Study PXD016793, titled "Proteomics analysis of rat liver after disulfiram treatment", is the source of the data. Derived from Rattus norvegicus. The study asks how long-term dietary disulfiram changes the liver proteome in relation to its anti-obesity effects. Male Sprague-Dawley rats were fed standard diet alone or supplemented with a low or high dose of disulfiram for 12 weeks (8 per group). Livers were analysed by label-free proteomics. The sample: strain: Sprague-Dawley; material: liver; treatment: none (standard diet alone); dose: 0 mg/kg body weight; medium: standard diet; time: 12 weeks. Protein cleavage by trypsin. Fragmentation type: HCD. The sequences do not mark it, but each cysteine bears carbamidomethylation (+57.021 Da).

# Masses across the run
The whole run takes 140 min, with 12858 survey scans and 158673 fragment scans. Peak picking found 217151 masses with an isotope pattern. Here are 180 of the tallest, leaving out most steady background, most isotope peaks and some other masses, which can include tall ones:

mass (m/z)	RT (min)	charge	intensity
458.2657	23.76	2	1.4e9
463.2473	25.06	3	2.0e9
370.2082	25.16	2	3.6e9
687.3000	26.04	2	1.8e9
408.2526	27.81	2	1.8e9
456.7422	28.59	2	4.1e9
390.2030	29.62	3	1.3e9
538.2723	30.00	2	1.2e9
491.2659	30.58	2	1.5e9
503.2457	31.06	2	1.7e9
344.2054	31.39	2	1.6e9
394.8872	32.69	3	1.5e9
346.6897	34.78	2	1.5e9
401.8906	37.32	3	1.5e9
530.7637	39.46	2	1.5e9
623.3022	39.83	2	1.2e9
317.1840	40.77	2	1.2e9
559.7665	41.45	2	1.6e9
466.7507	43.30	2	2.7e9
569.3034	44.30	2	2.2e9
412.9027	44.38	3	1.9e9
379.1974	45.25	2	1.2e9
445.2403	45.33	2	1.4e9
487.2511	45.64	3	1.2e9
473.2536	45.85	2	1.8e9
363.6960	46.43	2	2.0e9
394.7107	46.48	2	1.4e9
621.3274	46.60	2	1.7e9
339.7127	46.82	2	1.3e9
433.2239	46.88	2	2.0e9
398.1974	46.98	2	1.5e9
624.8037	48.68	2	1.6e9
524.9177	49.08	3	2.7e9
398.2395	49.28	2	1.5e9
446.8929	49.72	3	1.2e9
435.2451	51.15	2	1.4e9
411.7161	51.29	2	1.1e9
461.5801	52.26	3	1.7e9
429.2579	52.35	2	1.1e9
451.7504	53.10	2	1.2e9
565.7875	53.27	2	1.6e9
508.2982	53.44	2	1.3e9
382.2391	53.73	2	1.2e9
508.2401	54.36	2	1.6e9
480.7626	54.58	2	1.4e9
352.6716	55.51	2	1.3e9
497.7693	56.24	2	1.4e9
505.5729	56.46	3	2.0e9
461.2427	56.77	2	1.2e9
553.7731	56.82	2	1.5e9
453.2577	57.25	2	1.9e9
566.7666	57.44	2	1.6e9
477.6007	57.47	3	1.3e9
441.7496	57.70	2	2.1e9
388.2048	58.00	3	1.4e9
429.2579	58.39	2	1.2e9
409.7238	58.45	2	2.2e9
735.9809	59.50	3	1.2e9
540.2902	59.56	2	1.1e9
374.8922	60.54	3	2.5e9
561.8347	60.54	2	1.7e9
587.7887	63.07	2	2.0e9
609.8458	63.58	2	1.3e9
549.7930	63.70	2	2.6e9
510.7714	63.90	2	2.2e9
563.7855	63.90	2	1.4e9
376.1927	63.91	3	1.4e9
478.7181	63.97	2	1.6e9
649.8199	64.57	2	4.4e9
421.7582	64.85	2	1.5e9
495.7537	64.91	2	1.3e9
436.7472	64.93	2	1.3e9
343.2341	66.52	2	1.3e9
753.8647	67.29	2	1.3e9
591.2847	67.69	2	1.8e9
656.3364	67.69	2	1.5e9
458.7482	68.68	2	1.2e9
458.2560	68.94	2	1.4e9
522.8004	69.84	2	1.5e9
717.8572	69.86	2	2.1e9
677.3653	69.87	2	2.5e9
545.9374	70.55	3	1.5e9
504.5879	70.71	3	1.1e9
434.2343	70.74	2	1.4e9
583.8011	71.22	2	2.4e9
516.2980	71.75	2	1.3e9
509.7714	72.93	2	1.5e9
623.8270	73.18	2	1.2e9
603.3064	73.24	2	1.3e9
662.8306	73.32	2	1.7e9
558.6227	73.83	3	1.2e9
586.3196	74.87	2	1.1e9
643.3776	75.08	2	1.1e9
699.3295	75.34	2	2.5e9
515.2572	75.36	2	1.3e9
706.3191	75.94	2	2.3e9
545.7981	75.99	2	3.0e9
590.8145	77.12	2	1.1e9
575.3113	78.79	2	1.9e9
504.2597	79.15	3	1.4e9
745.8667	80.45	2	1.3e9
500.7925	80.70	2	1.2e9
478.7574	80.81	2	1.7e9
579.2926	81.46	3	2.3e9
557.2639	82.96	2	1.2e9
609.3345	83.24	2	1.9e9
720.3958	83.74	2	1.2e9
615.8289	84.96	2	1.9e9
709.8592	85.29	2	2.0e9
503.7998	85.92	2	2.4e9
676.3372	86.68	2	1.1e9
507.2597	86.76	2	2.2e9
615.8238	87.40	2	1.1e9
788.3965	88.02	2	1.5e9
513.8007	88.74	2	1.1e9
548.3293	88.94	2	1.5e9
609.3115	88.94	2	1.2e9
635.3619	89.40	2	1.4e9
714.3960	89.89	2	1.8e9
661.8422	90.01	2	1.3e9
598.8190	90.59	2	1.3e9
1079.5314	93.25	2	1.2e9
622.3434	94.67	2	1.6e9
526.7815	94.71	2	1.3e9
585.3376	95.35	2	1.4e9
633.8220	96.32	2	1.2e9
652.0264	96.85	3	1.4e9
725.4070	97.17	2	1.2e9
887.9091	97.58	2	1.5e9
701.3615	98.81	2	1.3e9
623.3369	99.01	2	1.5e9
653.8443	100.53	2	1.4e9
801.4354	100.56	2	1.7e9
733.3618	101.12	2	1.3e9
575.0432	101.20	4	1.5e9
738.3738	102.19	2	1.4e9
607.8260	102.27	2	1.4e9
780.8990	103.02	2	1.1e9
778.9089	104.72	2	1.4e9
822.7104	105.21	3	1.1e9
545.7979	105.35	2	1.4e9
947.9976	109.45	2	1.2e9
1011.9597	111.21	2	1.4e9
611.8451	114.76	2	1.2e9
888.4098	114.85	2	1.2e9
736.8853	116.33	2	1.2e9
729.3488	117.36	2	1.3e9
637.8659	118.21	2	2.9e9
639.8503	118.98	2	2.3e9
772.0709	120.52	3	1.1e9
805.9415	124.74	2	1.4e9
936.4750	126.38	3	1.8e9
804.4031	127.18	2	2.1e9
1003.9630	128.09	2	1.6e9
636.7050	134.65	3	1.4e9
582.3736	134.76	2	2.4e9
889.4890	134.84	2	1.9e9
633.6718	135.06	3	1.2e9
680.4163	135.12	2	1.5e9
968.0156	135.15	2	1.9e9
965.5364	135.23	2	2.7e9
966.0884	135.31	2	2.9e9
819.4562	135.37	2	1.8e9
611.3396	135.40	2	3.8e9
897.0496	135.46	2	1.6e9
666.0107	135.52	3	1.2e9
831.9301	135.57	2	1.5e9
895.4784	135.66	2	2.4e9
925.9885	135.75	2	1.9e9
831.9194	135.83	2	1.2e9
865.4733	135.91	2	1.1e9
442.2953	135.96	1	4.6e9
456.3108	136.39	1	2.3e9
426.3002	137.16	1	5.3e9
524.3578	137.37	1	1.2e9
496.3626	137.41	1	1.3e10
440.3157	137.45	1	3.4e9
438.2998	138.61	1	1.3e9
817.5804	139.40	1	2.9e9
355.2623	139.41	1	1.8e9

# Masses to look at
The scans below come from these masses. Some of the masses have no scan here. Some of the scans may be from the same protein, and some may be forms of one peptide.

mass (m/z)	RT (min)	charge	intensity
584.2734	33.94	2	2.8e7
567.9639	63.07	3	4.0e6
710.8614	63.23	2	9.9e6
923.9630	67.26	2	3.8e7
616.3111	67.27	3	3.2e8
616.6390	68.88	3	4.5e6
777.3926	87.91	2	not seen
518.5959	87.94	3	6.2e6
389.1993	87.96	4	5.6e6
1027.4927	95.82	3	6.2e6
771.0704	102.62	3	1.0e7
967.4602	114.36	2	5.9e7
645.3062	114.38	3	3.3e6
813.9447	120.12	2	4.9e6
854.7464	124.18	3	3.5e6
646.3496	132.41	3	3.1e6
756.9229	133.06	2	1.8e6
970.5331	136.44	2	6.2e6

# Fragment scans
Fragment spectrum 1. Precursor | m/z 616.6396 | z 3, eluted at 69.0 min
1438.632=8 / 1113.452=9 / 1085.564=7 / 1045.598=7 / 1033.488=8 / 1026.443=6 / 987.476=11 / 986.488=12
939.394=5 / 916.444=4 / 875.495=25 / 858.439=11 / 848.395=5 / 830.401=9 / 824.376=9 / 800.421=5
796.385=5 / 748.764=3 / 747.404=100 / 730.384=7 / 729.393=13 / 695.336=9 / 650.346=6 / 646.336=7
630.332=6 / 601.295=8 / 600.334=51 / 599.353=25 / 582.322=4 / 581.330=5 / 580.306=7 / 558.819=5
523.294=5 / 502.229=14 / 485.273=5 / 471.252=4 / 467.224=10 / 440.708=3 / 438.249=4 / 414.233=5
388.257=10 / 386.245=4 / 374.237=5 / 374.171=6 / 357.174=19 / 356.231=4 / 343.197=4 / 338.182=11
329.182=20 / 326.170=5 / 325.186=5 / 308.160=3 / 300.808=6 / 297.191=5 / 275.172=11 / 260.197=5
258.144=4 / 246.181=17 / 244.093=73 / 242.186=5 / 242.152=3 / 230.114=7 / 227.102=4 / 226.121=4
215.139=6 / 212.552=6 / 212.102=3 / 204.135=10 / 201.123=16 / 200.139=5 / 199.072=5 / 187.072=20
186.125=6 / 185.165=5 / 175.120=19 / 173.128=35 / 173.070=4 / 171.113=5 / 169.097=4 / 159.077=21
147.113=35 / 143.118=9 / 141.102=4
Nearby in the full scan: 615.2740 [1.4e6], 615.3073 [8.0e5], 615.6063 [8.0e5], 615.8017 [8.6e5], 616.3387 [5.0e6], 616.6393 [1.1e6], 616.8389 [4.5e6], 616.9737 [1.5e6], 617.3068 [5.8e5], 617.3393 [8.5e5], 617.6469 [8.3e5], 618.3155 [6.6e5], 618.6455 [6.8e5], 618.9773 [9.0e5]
Likeliest peptide: LPAKPEVSSDEDIQ(+0.98)YR, probability 0.90
From: Trifunctional enzyme subunit alpha, mitochondrial (Hadha, Q64428)
What each peak is:
175.12 → y1
338.18 → y2
467.22 → y3
580.31 → y4
695.34 → y5
824.38 → y6
939.39 → y7
1026.44 → y8
1113.45 → y9
1438.63 → y12

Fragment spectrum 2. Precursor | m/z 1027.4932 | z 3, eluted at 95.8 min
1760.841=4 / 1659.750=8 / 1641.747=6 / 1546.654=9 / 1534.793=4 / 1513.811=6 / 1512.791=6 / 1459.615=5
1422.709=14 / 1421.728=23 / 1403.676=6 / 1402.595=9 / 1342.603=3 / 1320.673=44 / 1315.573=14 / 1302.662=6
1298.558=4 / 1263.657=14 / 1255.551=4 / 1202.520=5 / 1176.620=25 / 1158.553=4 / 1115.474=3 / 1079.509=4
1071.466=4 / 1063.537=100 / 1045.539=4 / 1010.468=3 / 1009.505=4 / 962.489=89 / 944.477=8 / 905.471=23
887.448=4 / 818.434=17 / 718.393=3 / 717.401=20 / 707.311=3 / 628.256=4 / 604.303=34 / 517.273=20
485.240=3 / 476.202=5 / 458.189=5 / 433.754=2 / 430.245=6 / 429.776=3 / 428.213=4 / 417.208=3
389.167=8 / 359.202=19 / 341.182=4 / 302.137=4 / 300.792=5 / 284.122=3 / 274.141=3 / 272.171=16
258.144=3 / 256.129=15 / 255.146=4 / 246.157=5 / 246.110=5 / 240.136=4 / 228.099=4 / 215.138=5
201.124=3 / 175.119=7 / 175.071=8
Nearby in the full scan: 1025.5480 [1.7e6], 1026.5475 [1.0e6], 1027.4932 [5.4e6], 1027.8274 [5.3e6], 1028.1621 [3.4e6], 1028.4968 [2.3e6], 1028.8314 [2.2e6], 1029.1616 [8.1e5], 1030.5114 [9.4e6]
Likeliest peptide: SSVDSSTAENHSLSGSLTGSLTGSTLSSASPR, probability 0.99
From: 5'-AMP-activated protein kinase catalytic subunit alpha-2 (Prkaa2, Q09137)
What each peak is:
175.12 → y1
272.17 → y2
359.20 → y3
430.25 → y4
517.27 → y5
604.30 → y6
717.40 → y7
818.43 → y8
905.47 → y9
962.49 → y10
1063.54 → y11
1176.62 → y12
1263.66 → y13
1320.67 → y14
1421.73 → y15
1534.79 → y16
175.07 → b2
274.14 → b3
389.17 → b4
476.20 → b5
1115.47 → b11
1315.57 → b13
1402.60 → b14
1459.62 → b15
1546.65 → b16
1659.75 → b17
255.15 → y2-NH3
887.45 → y9-H2O
944.48 → y10-H2O
1045.54 → y11-H2O
1302.66 → y14-H2O
256.13 → b3-H2O
458.19 → b5-H2O
1298.56 → b13-NH3
1641.75 → b17-H2O
1079.51 → b23-H2O++
201.12 → int. SL
215.14 → int. LT
228.10 → int. TGS-H2O
240.14 → int. LSG-H2O
246.11 → int. TGS
258.14 → int. LSG
284.12 → int. SVD-H2O
302.14 → int. SVD

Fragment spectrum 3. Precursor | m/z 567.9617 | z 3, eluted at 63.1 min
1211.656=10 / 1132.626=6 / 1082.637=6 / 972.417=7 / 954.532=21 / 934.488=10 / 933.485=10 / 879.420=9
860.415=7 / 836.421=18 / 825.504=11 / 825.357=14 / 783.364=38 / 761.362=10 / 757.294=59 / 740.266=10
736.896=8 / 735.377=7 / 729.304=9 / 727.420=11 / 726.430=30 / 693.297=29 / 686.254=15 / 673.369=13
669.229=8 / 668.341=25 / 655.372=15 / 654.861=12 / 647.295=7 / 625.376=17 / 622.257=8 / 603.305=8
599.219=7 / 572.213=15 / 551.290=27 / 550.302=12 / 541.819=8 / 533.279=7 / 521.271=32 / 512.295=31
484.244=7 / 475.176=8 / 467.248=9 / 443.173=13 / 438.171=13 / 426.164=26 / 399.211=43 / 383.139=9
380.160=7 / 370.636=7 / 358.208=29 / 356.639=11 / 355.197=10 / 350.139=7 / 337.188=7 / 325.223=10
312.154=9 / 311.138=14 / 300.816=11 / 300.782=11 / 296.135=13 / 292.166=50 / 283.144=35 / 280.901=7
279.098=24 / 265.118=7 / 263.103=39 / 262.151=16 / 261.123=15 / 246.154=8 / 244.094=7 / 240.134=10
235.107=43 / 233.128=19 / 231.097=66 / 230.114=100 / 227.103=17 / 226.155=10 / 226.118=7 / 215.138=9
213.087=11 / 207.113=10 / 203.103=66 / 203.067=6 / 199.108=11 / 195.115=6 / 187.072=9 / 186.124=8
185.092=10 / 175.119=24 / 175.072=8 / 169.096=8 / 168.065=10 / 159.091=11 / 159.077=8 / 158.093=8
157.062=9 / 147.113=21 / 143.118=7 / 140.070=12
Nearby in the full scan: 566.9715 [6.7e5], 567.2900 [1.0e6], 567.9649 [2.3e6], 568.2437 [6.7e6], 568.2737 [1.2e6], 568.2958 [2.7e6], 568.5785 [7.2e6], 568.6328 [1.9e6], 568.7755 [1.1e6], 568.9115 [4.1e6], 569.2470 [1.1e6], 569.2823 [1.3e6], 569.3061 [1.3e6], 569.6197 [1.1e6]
Likeliest peptide: TEYPEKEVTLIHSR, probability 0.90
From: Ferroptosis suppressor protein 1 (Aifm2, D4AA14)
What each peak is:
175.12 → y1
262.15 → y2
399.21 → y3
512.30 → y4
625.38 → y5
726.43 → y6
825.50 → y7
954.53 → y8
1082.64 → y9
541.82 → y9++
1211.66 → y10
654.86 → y11++
231.10 → b2
158.09 → y1-NH3
355.20 → y6-NH3++
213.09 → b2-H2O
203.10 → a2
484.24 → int. PEKE

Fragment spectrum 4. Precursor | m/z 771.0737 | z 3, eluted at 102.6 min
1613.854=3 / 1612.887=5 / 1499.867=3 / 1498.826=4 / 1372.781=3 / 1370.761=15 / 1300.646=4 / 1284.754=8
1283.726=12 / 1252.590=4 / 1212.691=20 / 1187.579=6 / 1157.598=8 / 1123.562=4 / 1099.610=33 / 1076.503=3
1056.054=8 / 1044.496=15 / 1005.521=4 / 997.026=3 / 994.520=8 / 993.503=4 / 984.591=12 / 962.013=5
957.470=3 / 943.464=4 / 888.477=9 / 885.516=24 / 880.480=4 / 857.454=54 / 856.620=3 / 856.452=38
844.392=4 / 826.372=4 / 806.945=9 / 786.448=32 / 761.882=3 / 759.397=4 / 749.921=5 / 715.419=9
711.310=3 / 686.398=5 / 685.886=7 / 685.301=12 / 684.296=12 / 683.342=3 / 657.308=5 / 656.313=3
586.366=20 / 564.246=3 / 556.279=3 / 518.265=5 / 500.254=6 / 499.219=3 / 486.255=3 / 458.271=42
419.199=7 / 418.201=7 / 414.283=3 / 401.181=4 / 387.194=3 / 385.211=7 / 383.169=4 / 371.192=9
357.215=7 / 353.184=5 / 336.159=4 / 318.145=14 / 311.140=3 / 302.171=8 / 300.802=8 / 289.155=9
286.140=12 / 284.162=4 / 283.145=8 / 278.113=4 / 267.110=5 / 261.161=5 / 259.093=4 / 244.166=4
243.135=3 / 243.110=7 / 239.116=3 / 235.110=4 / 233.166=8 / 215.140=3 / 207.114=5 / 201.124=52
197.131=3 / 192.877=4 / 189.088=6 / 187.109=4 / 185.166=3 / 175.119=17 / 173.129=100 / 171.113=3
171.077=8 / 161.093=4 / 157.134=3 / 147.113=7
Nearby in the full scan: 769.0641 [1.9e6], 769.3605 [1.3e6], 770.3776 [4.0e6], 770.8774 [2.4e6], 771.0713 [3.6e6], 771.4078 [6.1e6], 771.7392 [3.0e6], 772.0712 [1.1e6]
Likeliest peptide: TVTSFYNQSAIDVVAEKPSVR, probability 0.90
From: Branched-chain alpha-ketoacid dehydrogenase kinase (Bckdk, Q00972)
What each peak is:
175.12 → y1
458.27 → y4
586.37 → y5
715.42 → y6
786.45 → y7
885.52 → y8
984.59 → y9
1099.61 → y10
1212.69 → y11
1283.73 → y12
1370.76 → y13
685.89 → y13++
1498.83 → y14
749.92 → y14++
1612.89 → y15
806.95 → y15++
888.48 → y16++
962.01 → y17++
1005.52 → y18++
1056.05 → y19++
201.12 → b2
302.17 → b3
385.21 → y7-NH3++
284.16 → b3-H2O
371.19 → b4-H2O
518.27 → b5-H2O
173.13 → a2
161.09 → int. TS-CO
171.08 → int. TS-H2O
171.11 → int. VA
187.11 → int. SV
189.09 → int. TS
207.11 → int. SF-CO
235.11 → int. SF
243.11 → int. NQ
278.11 → int. YN
283.15 → int. FY-CO
311.14 → int. FY
401.18 → int. NQSA
499.22 → int. TSFY

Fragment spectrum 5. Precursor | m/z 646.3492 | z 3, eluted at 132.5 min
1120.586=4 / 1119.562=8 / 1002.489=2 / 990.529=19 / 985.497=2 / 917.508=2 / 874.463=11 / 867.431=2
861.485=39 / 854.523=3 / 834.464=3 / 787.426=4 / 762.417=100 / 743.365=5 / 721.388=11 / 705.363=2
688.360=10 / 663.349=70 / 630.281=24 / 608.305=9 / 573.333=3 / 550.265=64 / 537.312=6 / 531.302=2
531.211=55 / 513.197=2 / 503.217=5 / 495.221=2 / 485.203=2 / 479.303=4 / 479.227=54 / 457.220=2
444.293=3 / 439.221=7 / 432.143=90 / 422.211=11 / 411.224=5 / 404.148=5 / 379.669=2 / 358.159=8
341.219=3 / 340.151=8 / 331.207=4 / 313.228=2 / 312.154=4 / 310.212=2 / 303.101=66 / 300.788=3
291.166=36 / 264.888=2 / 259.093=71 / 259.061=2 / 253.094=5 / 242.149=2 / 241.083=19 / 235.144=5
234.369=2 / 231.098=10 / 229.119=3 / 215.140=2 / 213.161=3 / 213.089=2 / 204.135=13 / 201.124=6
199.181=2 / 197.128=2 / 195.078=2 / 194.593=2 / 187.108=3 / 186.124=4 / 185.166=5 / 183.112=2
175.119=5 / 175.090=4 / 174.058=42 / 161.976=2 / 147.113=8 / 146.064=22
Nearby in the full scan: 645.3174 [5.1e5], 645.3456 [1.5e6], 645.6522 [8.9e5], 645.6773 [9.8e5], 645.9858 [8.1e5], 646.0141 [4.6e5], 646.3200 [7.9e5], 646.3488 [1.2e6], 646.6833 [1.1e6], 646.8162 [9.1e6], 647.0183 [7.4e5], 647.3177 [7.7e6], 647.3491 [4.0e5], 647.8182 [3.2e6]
Likeliest peptide: DHLELILTQSVDEIGVR, probability 0.90
From: Large ribosomal subunit protein bL9m (Mrpl9, Q641X9)
What each peak is:
175.12 → y1
331.21 → y3
444.29 → y4
573.33 → y5
688.36 → y6
787.43 → y7
874.46 → y8
253.09 → b2
495.22 → b4
608.31 → b5
721.39 → b6
834.46 → b7
985.50 → y9-NH3
917.51 → b8-H2O

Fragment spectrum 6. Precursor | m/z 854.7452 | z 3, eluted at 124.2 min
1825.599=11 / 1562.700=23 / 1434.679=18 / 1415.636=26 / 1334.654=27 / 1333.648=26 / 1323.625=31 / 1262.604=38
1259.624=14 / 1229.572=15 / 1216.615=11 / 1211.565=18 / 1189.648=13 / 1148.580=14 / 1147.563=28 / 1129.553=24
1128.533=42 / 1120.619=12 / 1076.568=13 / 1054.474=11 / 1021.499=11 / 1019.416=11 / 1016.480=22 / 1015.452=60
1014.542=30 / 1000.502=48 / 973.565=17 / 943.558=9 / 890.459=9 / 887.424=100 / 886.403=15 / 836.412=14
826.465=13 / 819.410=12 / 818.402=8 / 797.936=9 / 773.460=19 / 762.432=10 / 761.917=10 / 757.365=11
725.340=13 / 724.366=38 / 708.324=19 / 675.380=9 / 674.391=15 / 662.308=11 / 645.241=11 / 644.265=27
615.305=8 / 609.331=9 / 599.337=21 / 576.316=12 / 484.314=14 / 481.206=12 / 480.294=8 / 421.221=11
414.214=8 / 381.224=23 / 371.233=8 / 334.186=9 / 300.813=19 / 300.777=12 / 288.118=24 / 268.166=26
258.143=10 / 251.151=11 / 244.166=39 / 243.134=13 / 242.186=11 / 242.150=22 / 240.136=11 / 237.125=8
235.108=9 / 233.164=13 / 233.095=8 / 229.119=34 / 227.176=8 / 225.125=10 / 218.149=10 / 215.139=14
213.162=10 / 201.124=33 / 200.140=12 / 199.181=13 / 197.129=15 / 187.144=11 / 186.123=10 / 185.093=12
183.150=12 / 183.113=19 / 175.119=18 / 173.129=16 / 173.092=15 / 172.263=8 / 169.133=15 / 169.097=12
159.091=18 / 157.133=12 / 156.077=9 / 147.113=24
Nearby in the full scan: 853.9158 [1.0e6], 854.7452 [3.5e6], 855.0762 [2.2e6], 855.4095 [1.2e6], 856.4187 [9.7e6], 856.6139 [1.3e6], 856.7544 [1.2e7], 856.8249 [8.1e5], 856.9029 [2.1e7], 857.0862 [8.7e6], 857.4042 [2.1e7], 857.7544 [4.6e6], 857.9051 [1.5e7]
Likeliest peptide: KIEIDN(+0.98)GDELTADFLYDEVHPK, probability 0.90
From: Twinfilin-1 (Twf1, Q5RJR2)
What each peak is:
147.11 → y1
244.17 → y2
381.22 → y3
480.29 → y4
609.33 → y5
724.37 → y6
887.42 → y7
1000.50 → y8
1147.56 → y9
1262.60 → y10
1333.65 → y11
1434.68 → y12
242.19 → b2
371.23 → b3
484.31 → b4
599.34 → b5
886.40 → b8
1015.45 → b9
1128.53 → b10
1229.57 → b11
615.31 → b11++
1415.64 → b13
708.32 → b13++
1562.70 → b14
1129.55 → y9-H2O
1211.57 → b11-H2O
173.09 → int. TA
187.14 → int. LT-CO
197.13 → int. LT-H2O
201.12 → int. ID-CO
215.14 → int. LT
225.13 → int. IE-H2O
229.12 → int. ID
243.13 → int. IE
288.12 → int. TAD
334.19 → int. VHP
481.21 → int. DEVH
1334.65 → y11 13C

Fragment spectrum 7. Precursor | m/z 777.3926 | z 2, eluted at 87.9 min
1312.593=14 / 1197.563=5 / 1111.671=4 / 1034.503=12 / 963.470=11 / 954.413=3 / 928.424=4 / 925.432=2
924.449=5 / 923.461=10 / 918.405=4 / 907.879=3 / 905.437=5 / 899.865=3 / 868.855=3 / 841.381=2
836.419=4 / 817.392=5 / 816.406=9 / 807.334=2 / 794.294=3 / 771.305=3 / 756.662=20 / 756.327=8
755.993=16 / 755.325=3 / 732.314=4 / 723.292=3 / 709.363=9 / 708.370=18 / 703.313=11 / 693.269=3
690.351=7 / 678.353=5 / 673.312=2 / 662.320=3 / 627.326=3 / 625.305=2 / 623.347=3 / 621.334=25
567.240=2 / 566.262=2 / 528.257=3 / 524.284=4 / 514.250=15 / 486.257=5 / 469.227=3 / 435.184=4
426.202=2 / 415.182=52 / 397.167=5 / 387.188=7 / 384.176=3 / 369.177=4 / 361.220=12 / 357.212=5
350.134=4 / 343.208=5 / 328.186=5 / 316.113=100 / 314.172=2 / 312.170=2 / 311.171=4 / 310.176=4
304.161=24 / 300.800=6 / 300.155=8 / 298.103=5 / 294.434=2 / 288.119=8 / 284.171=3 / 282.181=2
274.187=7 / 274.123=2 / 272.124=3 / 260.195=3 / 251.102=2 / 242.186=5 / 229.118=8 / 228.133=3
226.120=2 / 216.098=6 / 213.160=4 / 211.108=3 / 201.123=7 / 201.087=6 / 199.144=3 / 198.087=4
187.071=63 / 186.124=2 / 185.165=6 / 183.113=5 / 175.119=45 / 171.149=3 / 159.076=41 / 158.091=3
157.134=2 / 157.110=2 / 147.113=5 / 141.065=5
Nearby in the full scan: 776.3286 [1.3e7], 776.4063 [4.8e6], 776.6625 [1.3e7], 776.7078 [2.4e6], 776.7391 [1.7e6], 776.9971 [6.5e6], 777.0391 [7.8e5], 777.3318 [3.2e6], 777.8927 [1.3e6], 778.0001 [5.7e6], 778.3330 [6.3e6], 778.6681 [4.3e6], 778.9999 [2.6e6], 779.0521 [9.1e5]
Likeliest peptide: LKDYAFIHFDER, probability 0.99
From: Heterogeneous nuclear ribonucleoprotein Q (Syncrip, Q7TP47)
What each peak is:
175.12 → y1
304.16 → y2
566.26 → y4
703.31 → y5
816.41 → y6
963.47 → y7
1034.50 → y8
1197.56 → y9
1312.59 → y10
242.19 → b2
357.21 → b3
157.11 → y1-H2O
158.09 → y1-NH3
486.26 → b8-NH3++

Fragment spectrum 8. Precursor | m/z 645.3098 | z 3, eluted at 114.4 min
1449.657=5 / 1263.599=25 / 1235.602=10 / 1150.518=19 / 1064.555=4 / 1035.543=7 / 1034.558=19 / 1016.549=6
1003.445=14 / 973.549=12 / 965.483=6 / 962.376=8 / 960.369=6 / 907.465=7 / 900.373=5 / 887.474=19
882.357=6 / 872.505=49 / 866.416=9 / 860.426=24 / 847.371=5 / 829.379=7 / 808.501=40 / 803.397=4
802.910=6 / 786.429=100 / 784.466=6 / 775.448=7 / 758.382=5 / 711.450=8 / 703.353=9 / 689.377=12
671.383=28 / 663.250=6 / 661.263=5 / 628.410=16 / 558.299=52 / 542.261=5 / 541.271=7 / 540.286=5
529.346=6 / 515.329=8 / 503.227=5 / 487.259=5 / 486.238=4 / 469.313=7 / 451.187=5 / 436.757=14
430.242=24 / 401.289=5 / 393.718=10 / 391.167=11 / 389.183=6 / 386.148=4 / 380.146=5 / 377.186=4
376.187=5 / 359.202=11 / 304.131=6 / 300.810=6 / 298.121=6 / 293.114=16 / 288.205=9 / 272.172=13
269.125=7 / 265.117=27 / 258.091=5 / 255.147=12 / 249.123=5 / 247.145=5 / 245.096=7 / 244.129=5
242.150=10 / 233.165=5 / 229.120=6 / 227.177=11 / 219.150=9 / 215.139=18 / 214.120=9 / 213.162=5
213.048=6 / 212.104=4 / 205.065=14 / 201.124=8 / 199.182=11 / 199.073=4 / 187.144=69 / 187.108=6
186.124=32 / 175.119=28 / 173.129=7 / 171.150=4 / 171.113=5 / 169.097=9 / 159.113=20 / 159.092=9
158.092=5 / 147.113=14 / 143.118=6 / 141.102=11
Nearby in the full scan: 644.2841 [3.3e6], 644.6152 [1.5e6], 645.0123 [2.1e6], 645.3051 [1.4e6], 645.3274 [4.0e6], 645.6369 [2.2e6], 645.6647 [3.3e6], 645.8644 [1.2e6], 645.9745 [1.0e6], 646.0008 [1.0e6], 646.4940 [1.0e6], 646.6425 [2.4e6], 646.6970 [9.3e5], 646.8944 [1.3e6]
Likeliest peptide: YESAYGTQFTPCQLLR, probability 0.99
From: Trifunctional enzyme subunit alpha, mitochondrial (Hadha, Q64428)
What each peak is:
175.12 → y1
288.21 → y2
401.29 → y3
529.35 → y4
689.38 → y5
786.43 → y6
393.72 → y6++
887.47 → y7
293.11 → b2
380.15 → b3
451.19 → b4
900.37 → b8
158.09 → y1-NH3
882.36 → b8-H2O
265.12 → a2
386.15 → int. PCQ
Probably mixed in: TLDSWRDEFLIQASPR [z=3] - b2 215.14, y2 272.17, y3 359.20, y4 430.24, y5 558.30, y6 671.38, y7 784.47, b8 1003.45, b9 1150.52, b10 1263.60

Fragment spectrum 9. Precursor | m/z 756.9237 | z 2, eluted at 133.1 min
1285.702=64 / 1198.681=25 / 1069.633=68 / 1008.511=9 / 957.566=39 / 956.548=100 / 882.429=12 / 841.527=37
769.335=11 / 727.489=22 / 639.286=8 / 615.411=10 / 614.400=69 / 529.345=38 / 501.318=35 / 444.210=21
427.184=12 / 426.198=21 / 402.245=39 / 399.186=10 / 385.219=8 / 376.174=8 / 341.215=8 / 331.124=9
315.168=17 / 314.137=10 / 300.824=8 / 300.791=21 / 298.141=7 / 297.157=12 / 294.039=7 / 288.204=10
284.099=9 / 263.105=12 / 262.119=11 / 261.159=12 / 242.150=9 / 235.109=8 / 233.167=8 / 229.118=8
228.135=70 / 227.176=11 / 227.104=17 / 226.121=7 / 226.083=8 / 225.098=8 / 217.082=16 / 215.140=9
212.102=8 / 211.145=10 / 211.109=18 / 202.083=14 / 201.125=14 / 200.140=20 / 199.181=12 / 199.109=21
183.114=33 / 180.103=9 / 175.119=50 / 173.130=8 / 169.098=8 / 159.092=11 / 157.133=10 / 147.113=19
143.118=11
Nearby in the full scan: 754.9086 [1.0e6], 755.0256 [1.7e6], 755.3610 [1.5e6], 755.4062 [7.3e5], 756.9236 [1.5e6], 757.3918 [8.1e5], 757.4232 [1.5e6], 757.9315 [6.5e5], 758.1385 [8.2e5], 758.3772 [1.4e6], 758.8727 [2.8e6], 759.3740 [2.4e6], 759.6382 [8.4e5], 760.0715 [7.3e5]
Likeliest peptide: LNSEIDNILVNLR, probability 0.99
From: Trifunctional enzyme subunit alpha, mitochondrial (Hadha, Q64428)
What each peak is:
175.12 → y1
288.20 → y2
402.25 → y3
501.32 → y4
614.40 → y5
727.49 → y6
841.53 → y7
956.55 → y8
1069.63 → y9
1198.68 → y10
1285.70 → y11
228.14 → b2
315.17 → b3
444.21 → b4
385.22 → y3-NH3
211.11 → b2-NH3
297.16 → b3-H2O
298.14 → b3-NH3
426.20 → b4-H2O
427.18 → b4-NH3
769.34 → b7-NH3
882.43 → b8-NH3
200.14 → a2
199.18 → int. IL-CO
201.13 → int. ID-CO
202.08 → int. NS
217.08 → int. SE
227.18 → int. IL
229.12 → int. ID
331.12 → int. NSE

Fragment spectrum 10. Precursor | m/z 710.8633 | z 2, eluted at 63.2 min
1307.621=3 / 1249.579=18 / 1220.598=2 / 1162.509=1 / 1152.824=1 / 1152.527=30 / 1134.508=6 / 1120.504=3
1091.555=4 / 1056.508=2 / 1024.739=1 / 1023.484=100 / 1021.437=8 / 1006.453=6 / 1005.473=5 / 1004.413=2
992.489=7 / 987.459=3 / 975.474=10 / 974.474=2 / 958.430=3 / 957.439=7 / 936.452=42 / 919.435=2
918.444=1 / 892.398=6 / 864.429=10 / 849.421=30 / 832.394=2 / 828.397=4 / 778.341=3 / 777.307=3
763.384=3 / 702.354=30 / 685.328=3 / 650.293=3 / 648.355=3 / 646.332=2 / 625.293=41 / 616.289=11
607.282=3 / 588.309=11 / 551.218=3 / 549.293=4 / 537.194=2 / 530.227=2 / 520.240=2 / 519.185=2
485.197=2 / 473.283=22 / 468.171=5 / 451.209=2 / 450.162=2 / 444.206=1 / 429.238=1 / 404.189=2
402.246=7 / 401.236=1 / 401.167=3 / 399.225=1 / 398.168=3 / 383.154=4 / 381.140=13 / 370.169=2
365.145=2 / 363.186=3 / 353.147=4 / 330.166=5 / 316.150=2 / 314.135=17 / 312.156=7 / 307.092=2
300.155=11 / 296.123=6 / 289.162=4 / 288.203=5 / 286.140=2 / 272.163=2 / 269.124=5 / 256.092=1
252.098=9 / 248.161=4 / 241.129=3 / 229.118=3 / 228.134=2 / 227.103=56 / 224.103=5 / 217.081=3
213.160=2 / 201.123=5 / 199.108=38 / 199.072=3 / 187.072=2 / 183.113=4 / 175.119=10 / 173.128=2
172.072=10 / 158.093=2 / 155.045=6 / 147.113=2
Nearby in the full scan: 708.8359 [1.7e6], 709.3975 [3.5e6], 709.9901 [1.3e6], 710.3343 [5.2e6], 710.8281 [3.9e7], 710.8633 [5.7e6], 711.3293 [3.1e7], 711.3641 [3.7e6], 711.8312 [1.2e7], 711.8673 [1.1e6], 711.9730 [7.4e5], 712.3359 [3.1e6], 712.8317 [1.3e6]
Likeliest peptide: ISEVQTDVSVDTK, probability 0.90
From: Twinfilin-1 (Twf1, Q5RJR2)
What each peak is:
147.11 → y1
248.16 → y2
363.19 → y3
549.29 → y5
648.36 → y6
763.38 → y7
864.43 → y8
992.49 → y9
1091.56 → y10
1220.60 → y11
1307.62 → y12
201.12 → b2
330.17 → b3
429.24 → b4
974.47 → y9-H2O
975.47 → y9-NH3
183.11 → b2-H2O
312.16 → b3-H2O
173.13 → a2
702.35 → prec-NH3++
Probably mixed in: GNPESSFNDANLR [z=2] - b2 172.07, y1 175.12, b3 269.12, y2 288.20, b4 398.17, y3 402.25, y4 473.28, b5 485.20, y5 588.31, y7 849.42, y8 936.45, y9 1023.48, y10 1152.53, y11 1249.58

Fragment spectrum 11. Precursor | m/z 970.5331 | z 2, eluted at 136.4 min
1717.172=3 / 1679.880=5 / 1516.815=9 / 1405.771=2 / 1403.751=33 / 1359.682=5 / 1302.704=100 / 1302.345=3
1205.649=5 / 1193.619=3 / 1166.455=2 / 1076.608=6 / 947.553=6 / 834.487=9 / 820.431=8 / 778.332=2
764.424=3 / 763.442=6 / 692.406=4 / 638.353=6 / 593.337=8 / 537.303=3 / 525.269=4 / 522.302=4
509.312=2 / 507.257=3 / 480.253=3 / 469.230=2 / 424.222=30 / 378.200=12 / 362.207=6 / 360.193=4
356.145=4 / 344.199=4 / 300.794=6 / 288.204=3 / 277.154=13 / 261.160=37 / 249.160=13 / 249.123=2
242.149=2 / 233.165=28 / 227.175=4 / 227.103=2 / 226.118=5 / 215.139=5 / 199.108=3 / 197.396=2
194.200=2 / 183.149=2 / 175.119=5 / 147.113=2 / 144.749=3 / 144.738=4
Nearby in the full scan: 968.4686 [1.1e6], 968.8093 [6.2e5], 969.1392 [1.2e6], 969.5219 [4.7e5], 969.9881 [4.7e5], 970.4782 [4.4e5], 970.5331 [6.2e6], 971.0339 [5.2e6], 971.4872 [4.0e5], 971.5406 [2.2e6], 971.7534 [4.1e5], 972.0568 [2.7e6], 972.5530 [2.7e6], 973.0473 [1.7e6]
Likeliest peptide: FIYITPEELAAVASFIR, probability 0.99
From: DDRGK domain-containing protein 1 (Ddrgk1, D3ZAS9)
What each peak is:
175.12 → y1
288.20 → y2
522.30 → y4
593.34 → y5
692.41 → y6
763.44 → y7
834.49 → y8
947.55 → y9
1076.61 → y10
1205.65 → y11
1302.70 → y12
1403.75 → y13
1516.82 → y14
1679.88 → y15
261.16 → b2
424.22 → b3
537.30 → b4
638.35 → b5
233.17 → a2
509.31 → a4
199.11 → int. TP
215.14 → int. IT
227.10 → int. PE
242.15 → int. AAV
249.16 → int. IY-CO
277.15 → int. IY
356.15 → int. PEE
360.19 → int. YIT-H2O
378.20 → int. YIT
469.23 → int. PEEL

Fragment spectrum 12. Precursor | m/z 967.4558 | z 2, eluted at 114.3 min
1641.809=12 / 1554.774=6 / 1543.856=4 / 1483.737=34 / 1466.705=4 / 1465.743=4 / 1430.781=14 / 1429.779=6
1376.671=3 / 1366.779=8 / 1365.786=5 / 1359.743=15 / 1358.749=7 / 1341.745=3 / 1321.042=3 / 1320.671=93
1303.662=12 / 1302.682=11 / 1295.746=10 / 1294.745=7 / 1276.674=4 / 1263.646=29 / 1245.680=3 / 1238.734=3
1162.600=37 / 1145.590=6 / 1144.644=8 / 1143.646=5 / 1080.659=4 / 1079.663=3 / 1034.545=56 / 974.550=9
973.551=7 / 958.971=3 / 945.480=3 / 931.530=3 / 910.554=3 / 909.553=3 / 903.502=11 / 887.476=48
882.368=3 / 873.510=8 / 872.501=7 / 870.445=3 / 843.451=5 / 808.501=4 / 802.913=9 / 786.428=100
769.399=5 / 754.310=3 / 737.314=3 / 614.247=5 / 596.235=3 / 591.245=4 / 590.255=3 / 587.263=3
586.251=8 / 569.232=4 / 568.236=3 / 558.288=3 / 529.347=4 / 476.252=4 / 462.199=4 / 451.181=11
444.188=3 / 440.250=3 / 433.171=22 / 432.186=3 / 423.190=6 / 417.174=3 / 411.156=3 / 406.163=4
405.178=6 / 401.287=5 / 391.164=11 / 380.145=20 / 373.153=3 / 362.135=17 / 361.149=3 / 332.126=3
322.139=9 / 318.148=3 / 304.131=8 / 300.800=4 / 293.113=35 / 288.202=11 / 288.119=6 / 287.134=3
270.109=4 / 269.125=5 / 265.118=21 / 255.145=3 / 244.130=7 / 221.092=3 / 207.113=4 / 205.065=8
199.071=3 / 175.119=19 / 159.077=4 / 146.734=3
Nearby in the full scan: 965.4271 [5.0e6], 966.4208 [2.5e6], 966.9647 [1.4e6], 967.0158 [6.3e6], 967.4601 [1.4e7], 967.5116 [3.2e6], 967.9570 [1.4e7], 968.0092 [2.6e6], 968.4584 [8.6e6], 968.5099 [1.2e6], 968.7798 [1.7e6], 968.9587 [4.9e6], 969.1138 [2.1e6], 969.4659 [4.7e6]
The same neutral mass as scan 8, in a different charge state and at about the same time. Recurring here: scan 8's b3, b4, y1, y2, y3, y4, y6 and y7.
Likeliest peptide: YESAYGTQFTPCQLLR, probability 0.99
From: Trifunctional enzyme subunit alpha, mitochondrial (Hadha, Q64428)
What each peak is:
175.12 → y1
288.20 → y2
401.29 → y3
529.35 → y4
786.43 → y6
887.48 → y7
1034.55 → y8
1162.60 → y9
1263.65 → y10
1320.67 → y11
1483.74 → y12
1554.77 → y13
1641.81 → y14
293.11 → b2
380.15 → b3
451.18 → b4
614.25 → b5
769.40 → y6-NH3
870.45 → y7-NH3
1466.71 → y12-NH3
362.14 → b3-H2O
433.17 → b4-H2O
596.24 → b5-H2O
754.31 → b7-H2O
882.37 → b8-H2O
265.12 → a2
423.19 → a4
586.25 → a5
159.08 → int. SA
221.09 → int. YG
269.13 → int. GTQ-H2O
270.11 → int. ESA-H2O
287.13 → int. GTQ
288.12 → int. ESA
304.13 → int. SAY-H2O
322.14 → int. SAY
Probably mixed in: SVGM(+15.99)IAGGTGITPM(+15.99)LQVIR [z=2] - b3 244.13, b4 391.16, y7 872.50, y8 973.55, y13 1358.75, y14 1429.78

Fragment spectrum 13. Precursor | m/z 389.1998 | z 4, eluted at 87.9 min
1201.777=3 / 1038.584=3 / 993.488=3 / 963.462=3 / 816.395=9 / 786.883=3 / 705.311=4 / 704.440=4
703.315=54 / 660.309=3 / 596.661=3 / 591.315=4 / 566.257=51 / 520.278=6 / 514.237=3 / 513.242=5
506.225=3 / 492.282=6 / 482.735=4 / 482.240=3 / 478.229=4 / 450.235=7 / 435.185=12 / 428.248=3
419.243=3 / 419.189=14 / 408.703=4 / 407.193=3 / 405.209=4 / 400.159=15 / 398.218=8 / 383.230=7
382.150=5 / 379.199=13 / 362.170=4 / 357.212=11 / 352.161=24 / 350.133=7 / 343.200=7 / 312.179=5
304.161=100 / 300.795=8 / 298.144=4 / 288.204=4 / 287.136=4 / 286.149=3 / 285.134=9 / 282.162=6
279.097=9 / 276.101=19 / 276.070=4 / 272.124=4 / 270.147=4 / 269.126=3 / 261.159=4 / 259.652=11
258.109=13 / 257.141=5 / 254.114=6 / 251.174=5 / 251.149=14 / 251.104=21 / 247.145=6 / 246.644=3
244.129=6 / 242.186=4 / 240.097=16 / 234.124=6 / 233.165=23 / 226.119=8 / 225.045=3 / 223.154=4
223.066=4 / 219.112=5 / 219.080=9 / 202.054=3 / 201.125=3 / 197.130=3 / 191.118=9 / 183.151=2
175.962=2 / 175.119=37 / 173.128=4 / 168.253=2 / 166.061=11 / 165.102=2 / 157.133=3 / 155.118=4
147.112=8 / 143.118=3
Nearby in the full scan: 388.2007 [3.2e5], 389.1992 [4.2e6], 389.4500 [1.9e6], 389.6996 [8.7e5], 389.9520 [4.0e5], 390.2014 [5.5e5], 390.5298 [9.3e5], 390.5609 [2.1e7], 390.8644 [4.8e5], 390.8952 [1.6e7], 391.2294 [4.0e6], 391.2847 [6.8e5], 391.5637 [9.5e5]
The same neutral mass as scan 7, in a different charge state and at about the same time. The peaks in common include that scan's b2, b3, y1, y2, y4, y5, y6 and y7.
Likeliest peptide: LKDYAFIHFDER, probability 0.99
From: Heterogeneous nuclear ribonucleoprotein Q (Syncrip, Q7TP47)
What each peak is:
175.12 → y1
304.16 → y2
419.19 → y3
566.26 → y4
703.32 → y5
352.16 → y5++
816.40 → y6
408.70 → y6++
963.46 → y7
482.24 → y7++
242.19 → b2
357.21 → b3
520.28 → b4
591.32 → b5
379.20 → b9+++
286.15 → y2-H2O
287.14 → y2-NH3
492.28 → a4
191.12 → int. AF-CO
219.11 → int. AF
223.15 → int. IH-CO
233.17 → int. FI-CO
244.13 → int. KD
251.10 → int. DY-CO
251.15 → int. IH
257.14 → int. HF-CO
261.16 → int. FI
279.10 → int. DY
285.13 → int. HF
350.13 → int. DYA
398.22 → int. FIH
400.16 → int. HFD
407.19 → int. KDY
478.23 → int. KDYA
513.24 → int. IHFD

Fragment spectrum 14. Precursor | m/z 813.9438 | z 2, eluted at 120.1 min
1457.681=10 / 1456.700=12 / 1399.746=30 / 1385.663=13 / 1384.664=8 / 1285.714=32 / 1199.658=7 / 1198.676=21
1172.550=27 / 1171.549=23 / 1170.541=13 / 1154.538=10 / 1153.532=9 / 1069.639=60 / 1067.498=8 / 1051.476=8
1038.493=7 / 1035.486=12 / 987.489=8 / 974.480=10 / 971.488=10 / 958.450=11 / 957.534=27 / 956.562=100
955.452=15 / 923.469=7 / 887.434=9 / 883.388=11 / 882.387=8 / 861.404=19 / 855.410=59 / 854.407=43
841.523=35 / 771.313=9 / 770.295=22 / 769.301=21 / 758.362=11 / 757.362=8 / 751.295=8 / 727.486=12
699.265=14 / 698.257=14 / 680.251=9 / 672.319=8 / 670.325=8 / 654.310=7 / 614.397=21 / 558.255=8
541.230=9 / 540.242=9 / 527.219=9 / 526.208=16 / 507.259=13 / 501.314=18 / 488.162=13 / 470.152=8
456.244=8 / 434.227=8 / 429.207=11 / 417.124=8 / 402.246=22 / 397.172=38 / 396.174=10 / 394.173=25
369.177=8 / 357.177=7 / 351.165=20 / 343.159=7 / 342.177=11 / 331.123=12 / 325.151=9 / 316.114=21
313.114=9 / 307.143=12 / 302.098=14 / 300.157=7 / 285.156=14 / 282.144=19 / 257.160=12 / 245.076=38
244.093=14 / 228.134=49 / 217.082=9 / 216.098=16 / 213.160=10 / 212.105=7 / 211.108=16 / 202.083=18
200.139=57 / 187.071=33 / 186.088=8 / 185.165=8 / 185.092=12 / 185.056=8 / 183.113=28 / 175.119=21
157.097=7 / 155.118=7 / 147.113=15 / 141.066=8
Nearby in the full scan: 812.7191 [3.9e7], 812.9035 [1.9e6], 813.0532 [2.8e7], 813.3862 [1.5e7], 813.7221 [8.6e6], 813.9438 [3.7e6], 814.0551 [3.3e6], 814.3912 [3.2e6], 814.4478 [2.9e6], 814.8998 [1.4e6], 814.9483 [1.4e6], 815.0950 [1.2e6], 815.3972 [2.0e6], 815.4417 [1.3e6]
Compared with scan 9, this peptide measures about 114.04 Da heavier. The peaks in common include scan 9's y4, y5, y6, y7, y8, y9, y10 and y11. Shifted by that mass: that scan's b2 to 342.18 (b3 here), b3 to 429.21 (b4 here), b4 to 558.26 (b5 here).
Likeliest peptide: NLNSEIDNILVNLR, probability 0.99
From: Trifunctional enzyme subunit alpha, mitochondrial (Hadha, Q64428)
What each peak is:
175.12 → y1
402.25 → y3
501.31 → y4
614.40 → y5
727.49 → y6
841.52 → y7
956.56 → y8
1069.64 → y9
1198.68 → y10
1285.71 → y11
1399.75 → y12
228.13 → b2
342.18 → b3
429.21 → b4
558.26 → b5
211.11 → b2-NH3
325.15 → b3-NH3
540.24 → b5-H2O
541.23 → b5-NH3
654.31 → b6-NH3
882.39 → b8-H2O
883.39 → b8-NH3
200.14 → a2
313.11 → int. NSE-H2O
331.12 → int. NSE
343.16 → int. IDN
456.24 → int. IDNI

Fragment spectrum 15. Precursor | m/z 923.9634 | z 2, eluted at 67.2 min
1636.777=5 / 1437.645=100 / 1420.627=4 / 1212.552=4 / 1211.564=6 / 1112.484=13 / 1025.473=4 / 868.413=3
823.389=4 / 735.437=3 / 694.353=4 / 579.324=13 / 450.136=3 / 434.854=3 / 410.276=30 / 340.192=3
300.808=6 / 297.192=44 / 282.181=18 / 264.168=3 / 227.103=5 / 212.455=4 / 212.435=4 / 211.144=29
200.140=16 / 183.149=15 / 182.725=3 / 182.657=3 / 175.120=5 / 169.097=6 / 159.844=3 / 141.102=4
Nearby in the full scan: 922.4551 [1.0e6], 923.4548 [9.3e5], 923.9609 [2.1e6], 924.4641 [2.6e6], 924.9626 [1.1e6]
Against scan 1, the neutral mass is about 0.98 Da lighter. Recurring here: scan 1's y1. Moved by the same mass: scan 1's y4 to 579.32, y5 to 694.35, y6 to 823.39, y9 to 1112.48, y12 to 1437.65.
Likeliest peptide: LPAKPEVSSDEDIQYR, probability 0.99
From: Trifunctional enzyme subunit alpha, mitochondrial (Hadha, Q64428)
What each peak is:
175.12 → y1
579.32 → y4
694.35 → y5
823.39 → y6
1112.48 → y9
1211.56 → y10
1437.65 → y12
1636.78 → y14
211.14 → b2
282.18 → b3
410.28 → b4
735.44 → b7
1420.63 → y12-NH3
264.17 → b3-H2O
183.15 → a2
141.10 → int. PA-CO
169.10 → int. PA
200.14 → int. AK
227.10 → int. PE
297.19 → int. PAK

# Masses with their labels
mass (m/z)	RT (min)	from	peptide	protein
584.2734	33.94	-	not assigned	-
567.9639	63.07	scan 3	TEYPEKEVTLIHSR	Aifm2
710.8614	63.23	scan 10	ISEVQTDVSVDTK	Twf1
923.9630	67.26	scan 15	LPAKPEVSSDEDIQYR	Hadha
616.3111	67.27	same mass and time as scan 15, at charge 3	LPAKPEVSSDEDIQYR	Hadha
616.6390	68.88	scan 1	LPAKPEVSSDEDIQ(+0.98)YR	Hadha
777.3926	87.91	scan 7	LKDYAFIHFDER	Syncrip
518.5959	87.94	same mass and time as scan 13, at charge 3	LKDYAFIHFDER	Syncrip
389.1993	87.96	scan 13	LKDYAFIHFDER	Syncrip
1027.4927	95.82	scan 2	SSVDSSTAENHSLSGSLTGSLTGSTLSSASPR	Prkaa2
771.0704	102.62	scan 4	TVTSFYNQSAIDVVAEKPSVR	Bckdk
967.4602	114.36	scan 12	YESAYGTQFTPCQLLR	Hadha
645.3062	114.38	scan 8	YESAYGTQFTPCQLLR	Hadha
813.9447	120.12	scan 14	NLNSEIDNILVNLR	Hadha
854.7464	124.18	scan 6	KIEIDN(+0.98)GDELTADFLYDEVHPK	Twf1
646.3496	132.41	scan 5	DHLELILTQSVDEIGVR	Mrpl9
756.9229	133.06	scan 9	LNSEIDNILVNLR	Hadha
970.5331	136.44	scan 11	FIYITPEELAAVASFIR	Ddrgk1

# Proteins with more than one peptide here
- Scans 1, 8, 9, 12, 14 and 15: 4 peptides of Trifunctional enzyme subunit alpha, mitochondrial (Hadha, Q64428). These scans cover residues 647-676 and 736-751 of its 763 residues.
- Scans 6 and 10: 2 peptides of Twinfilin-1 (Twf1, Q5RJR2). These scans cover residues 159-171 and 294-315 of its 350 residues.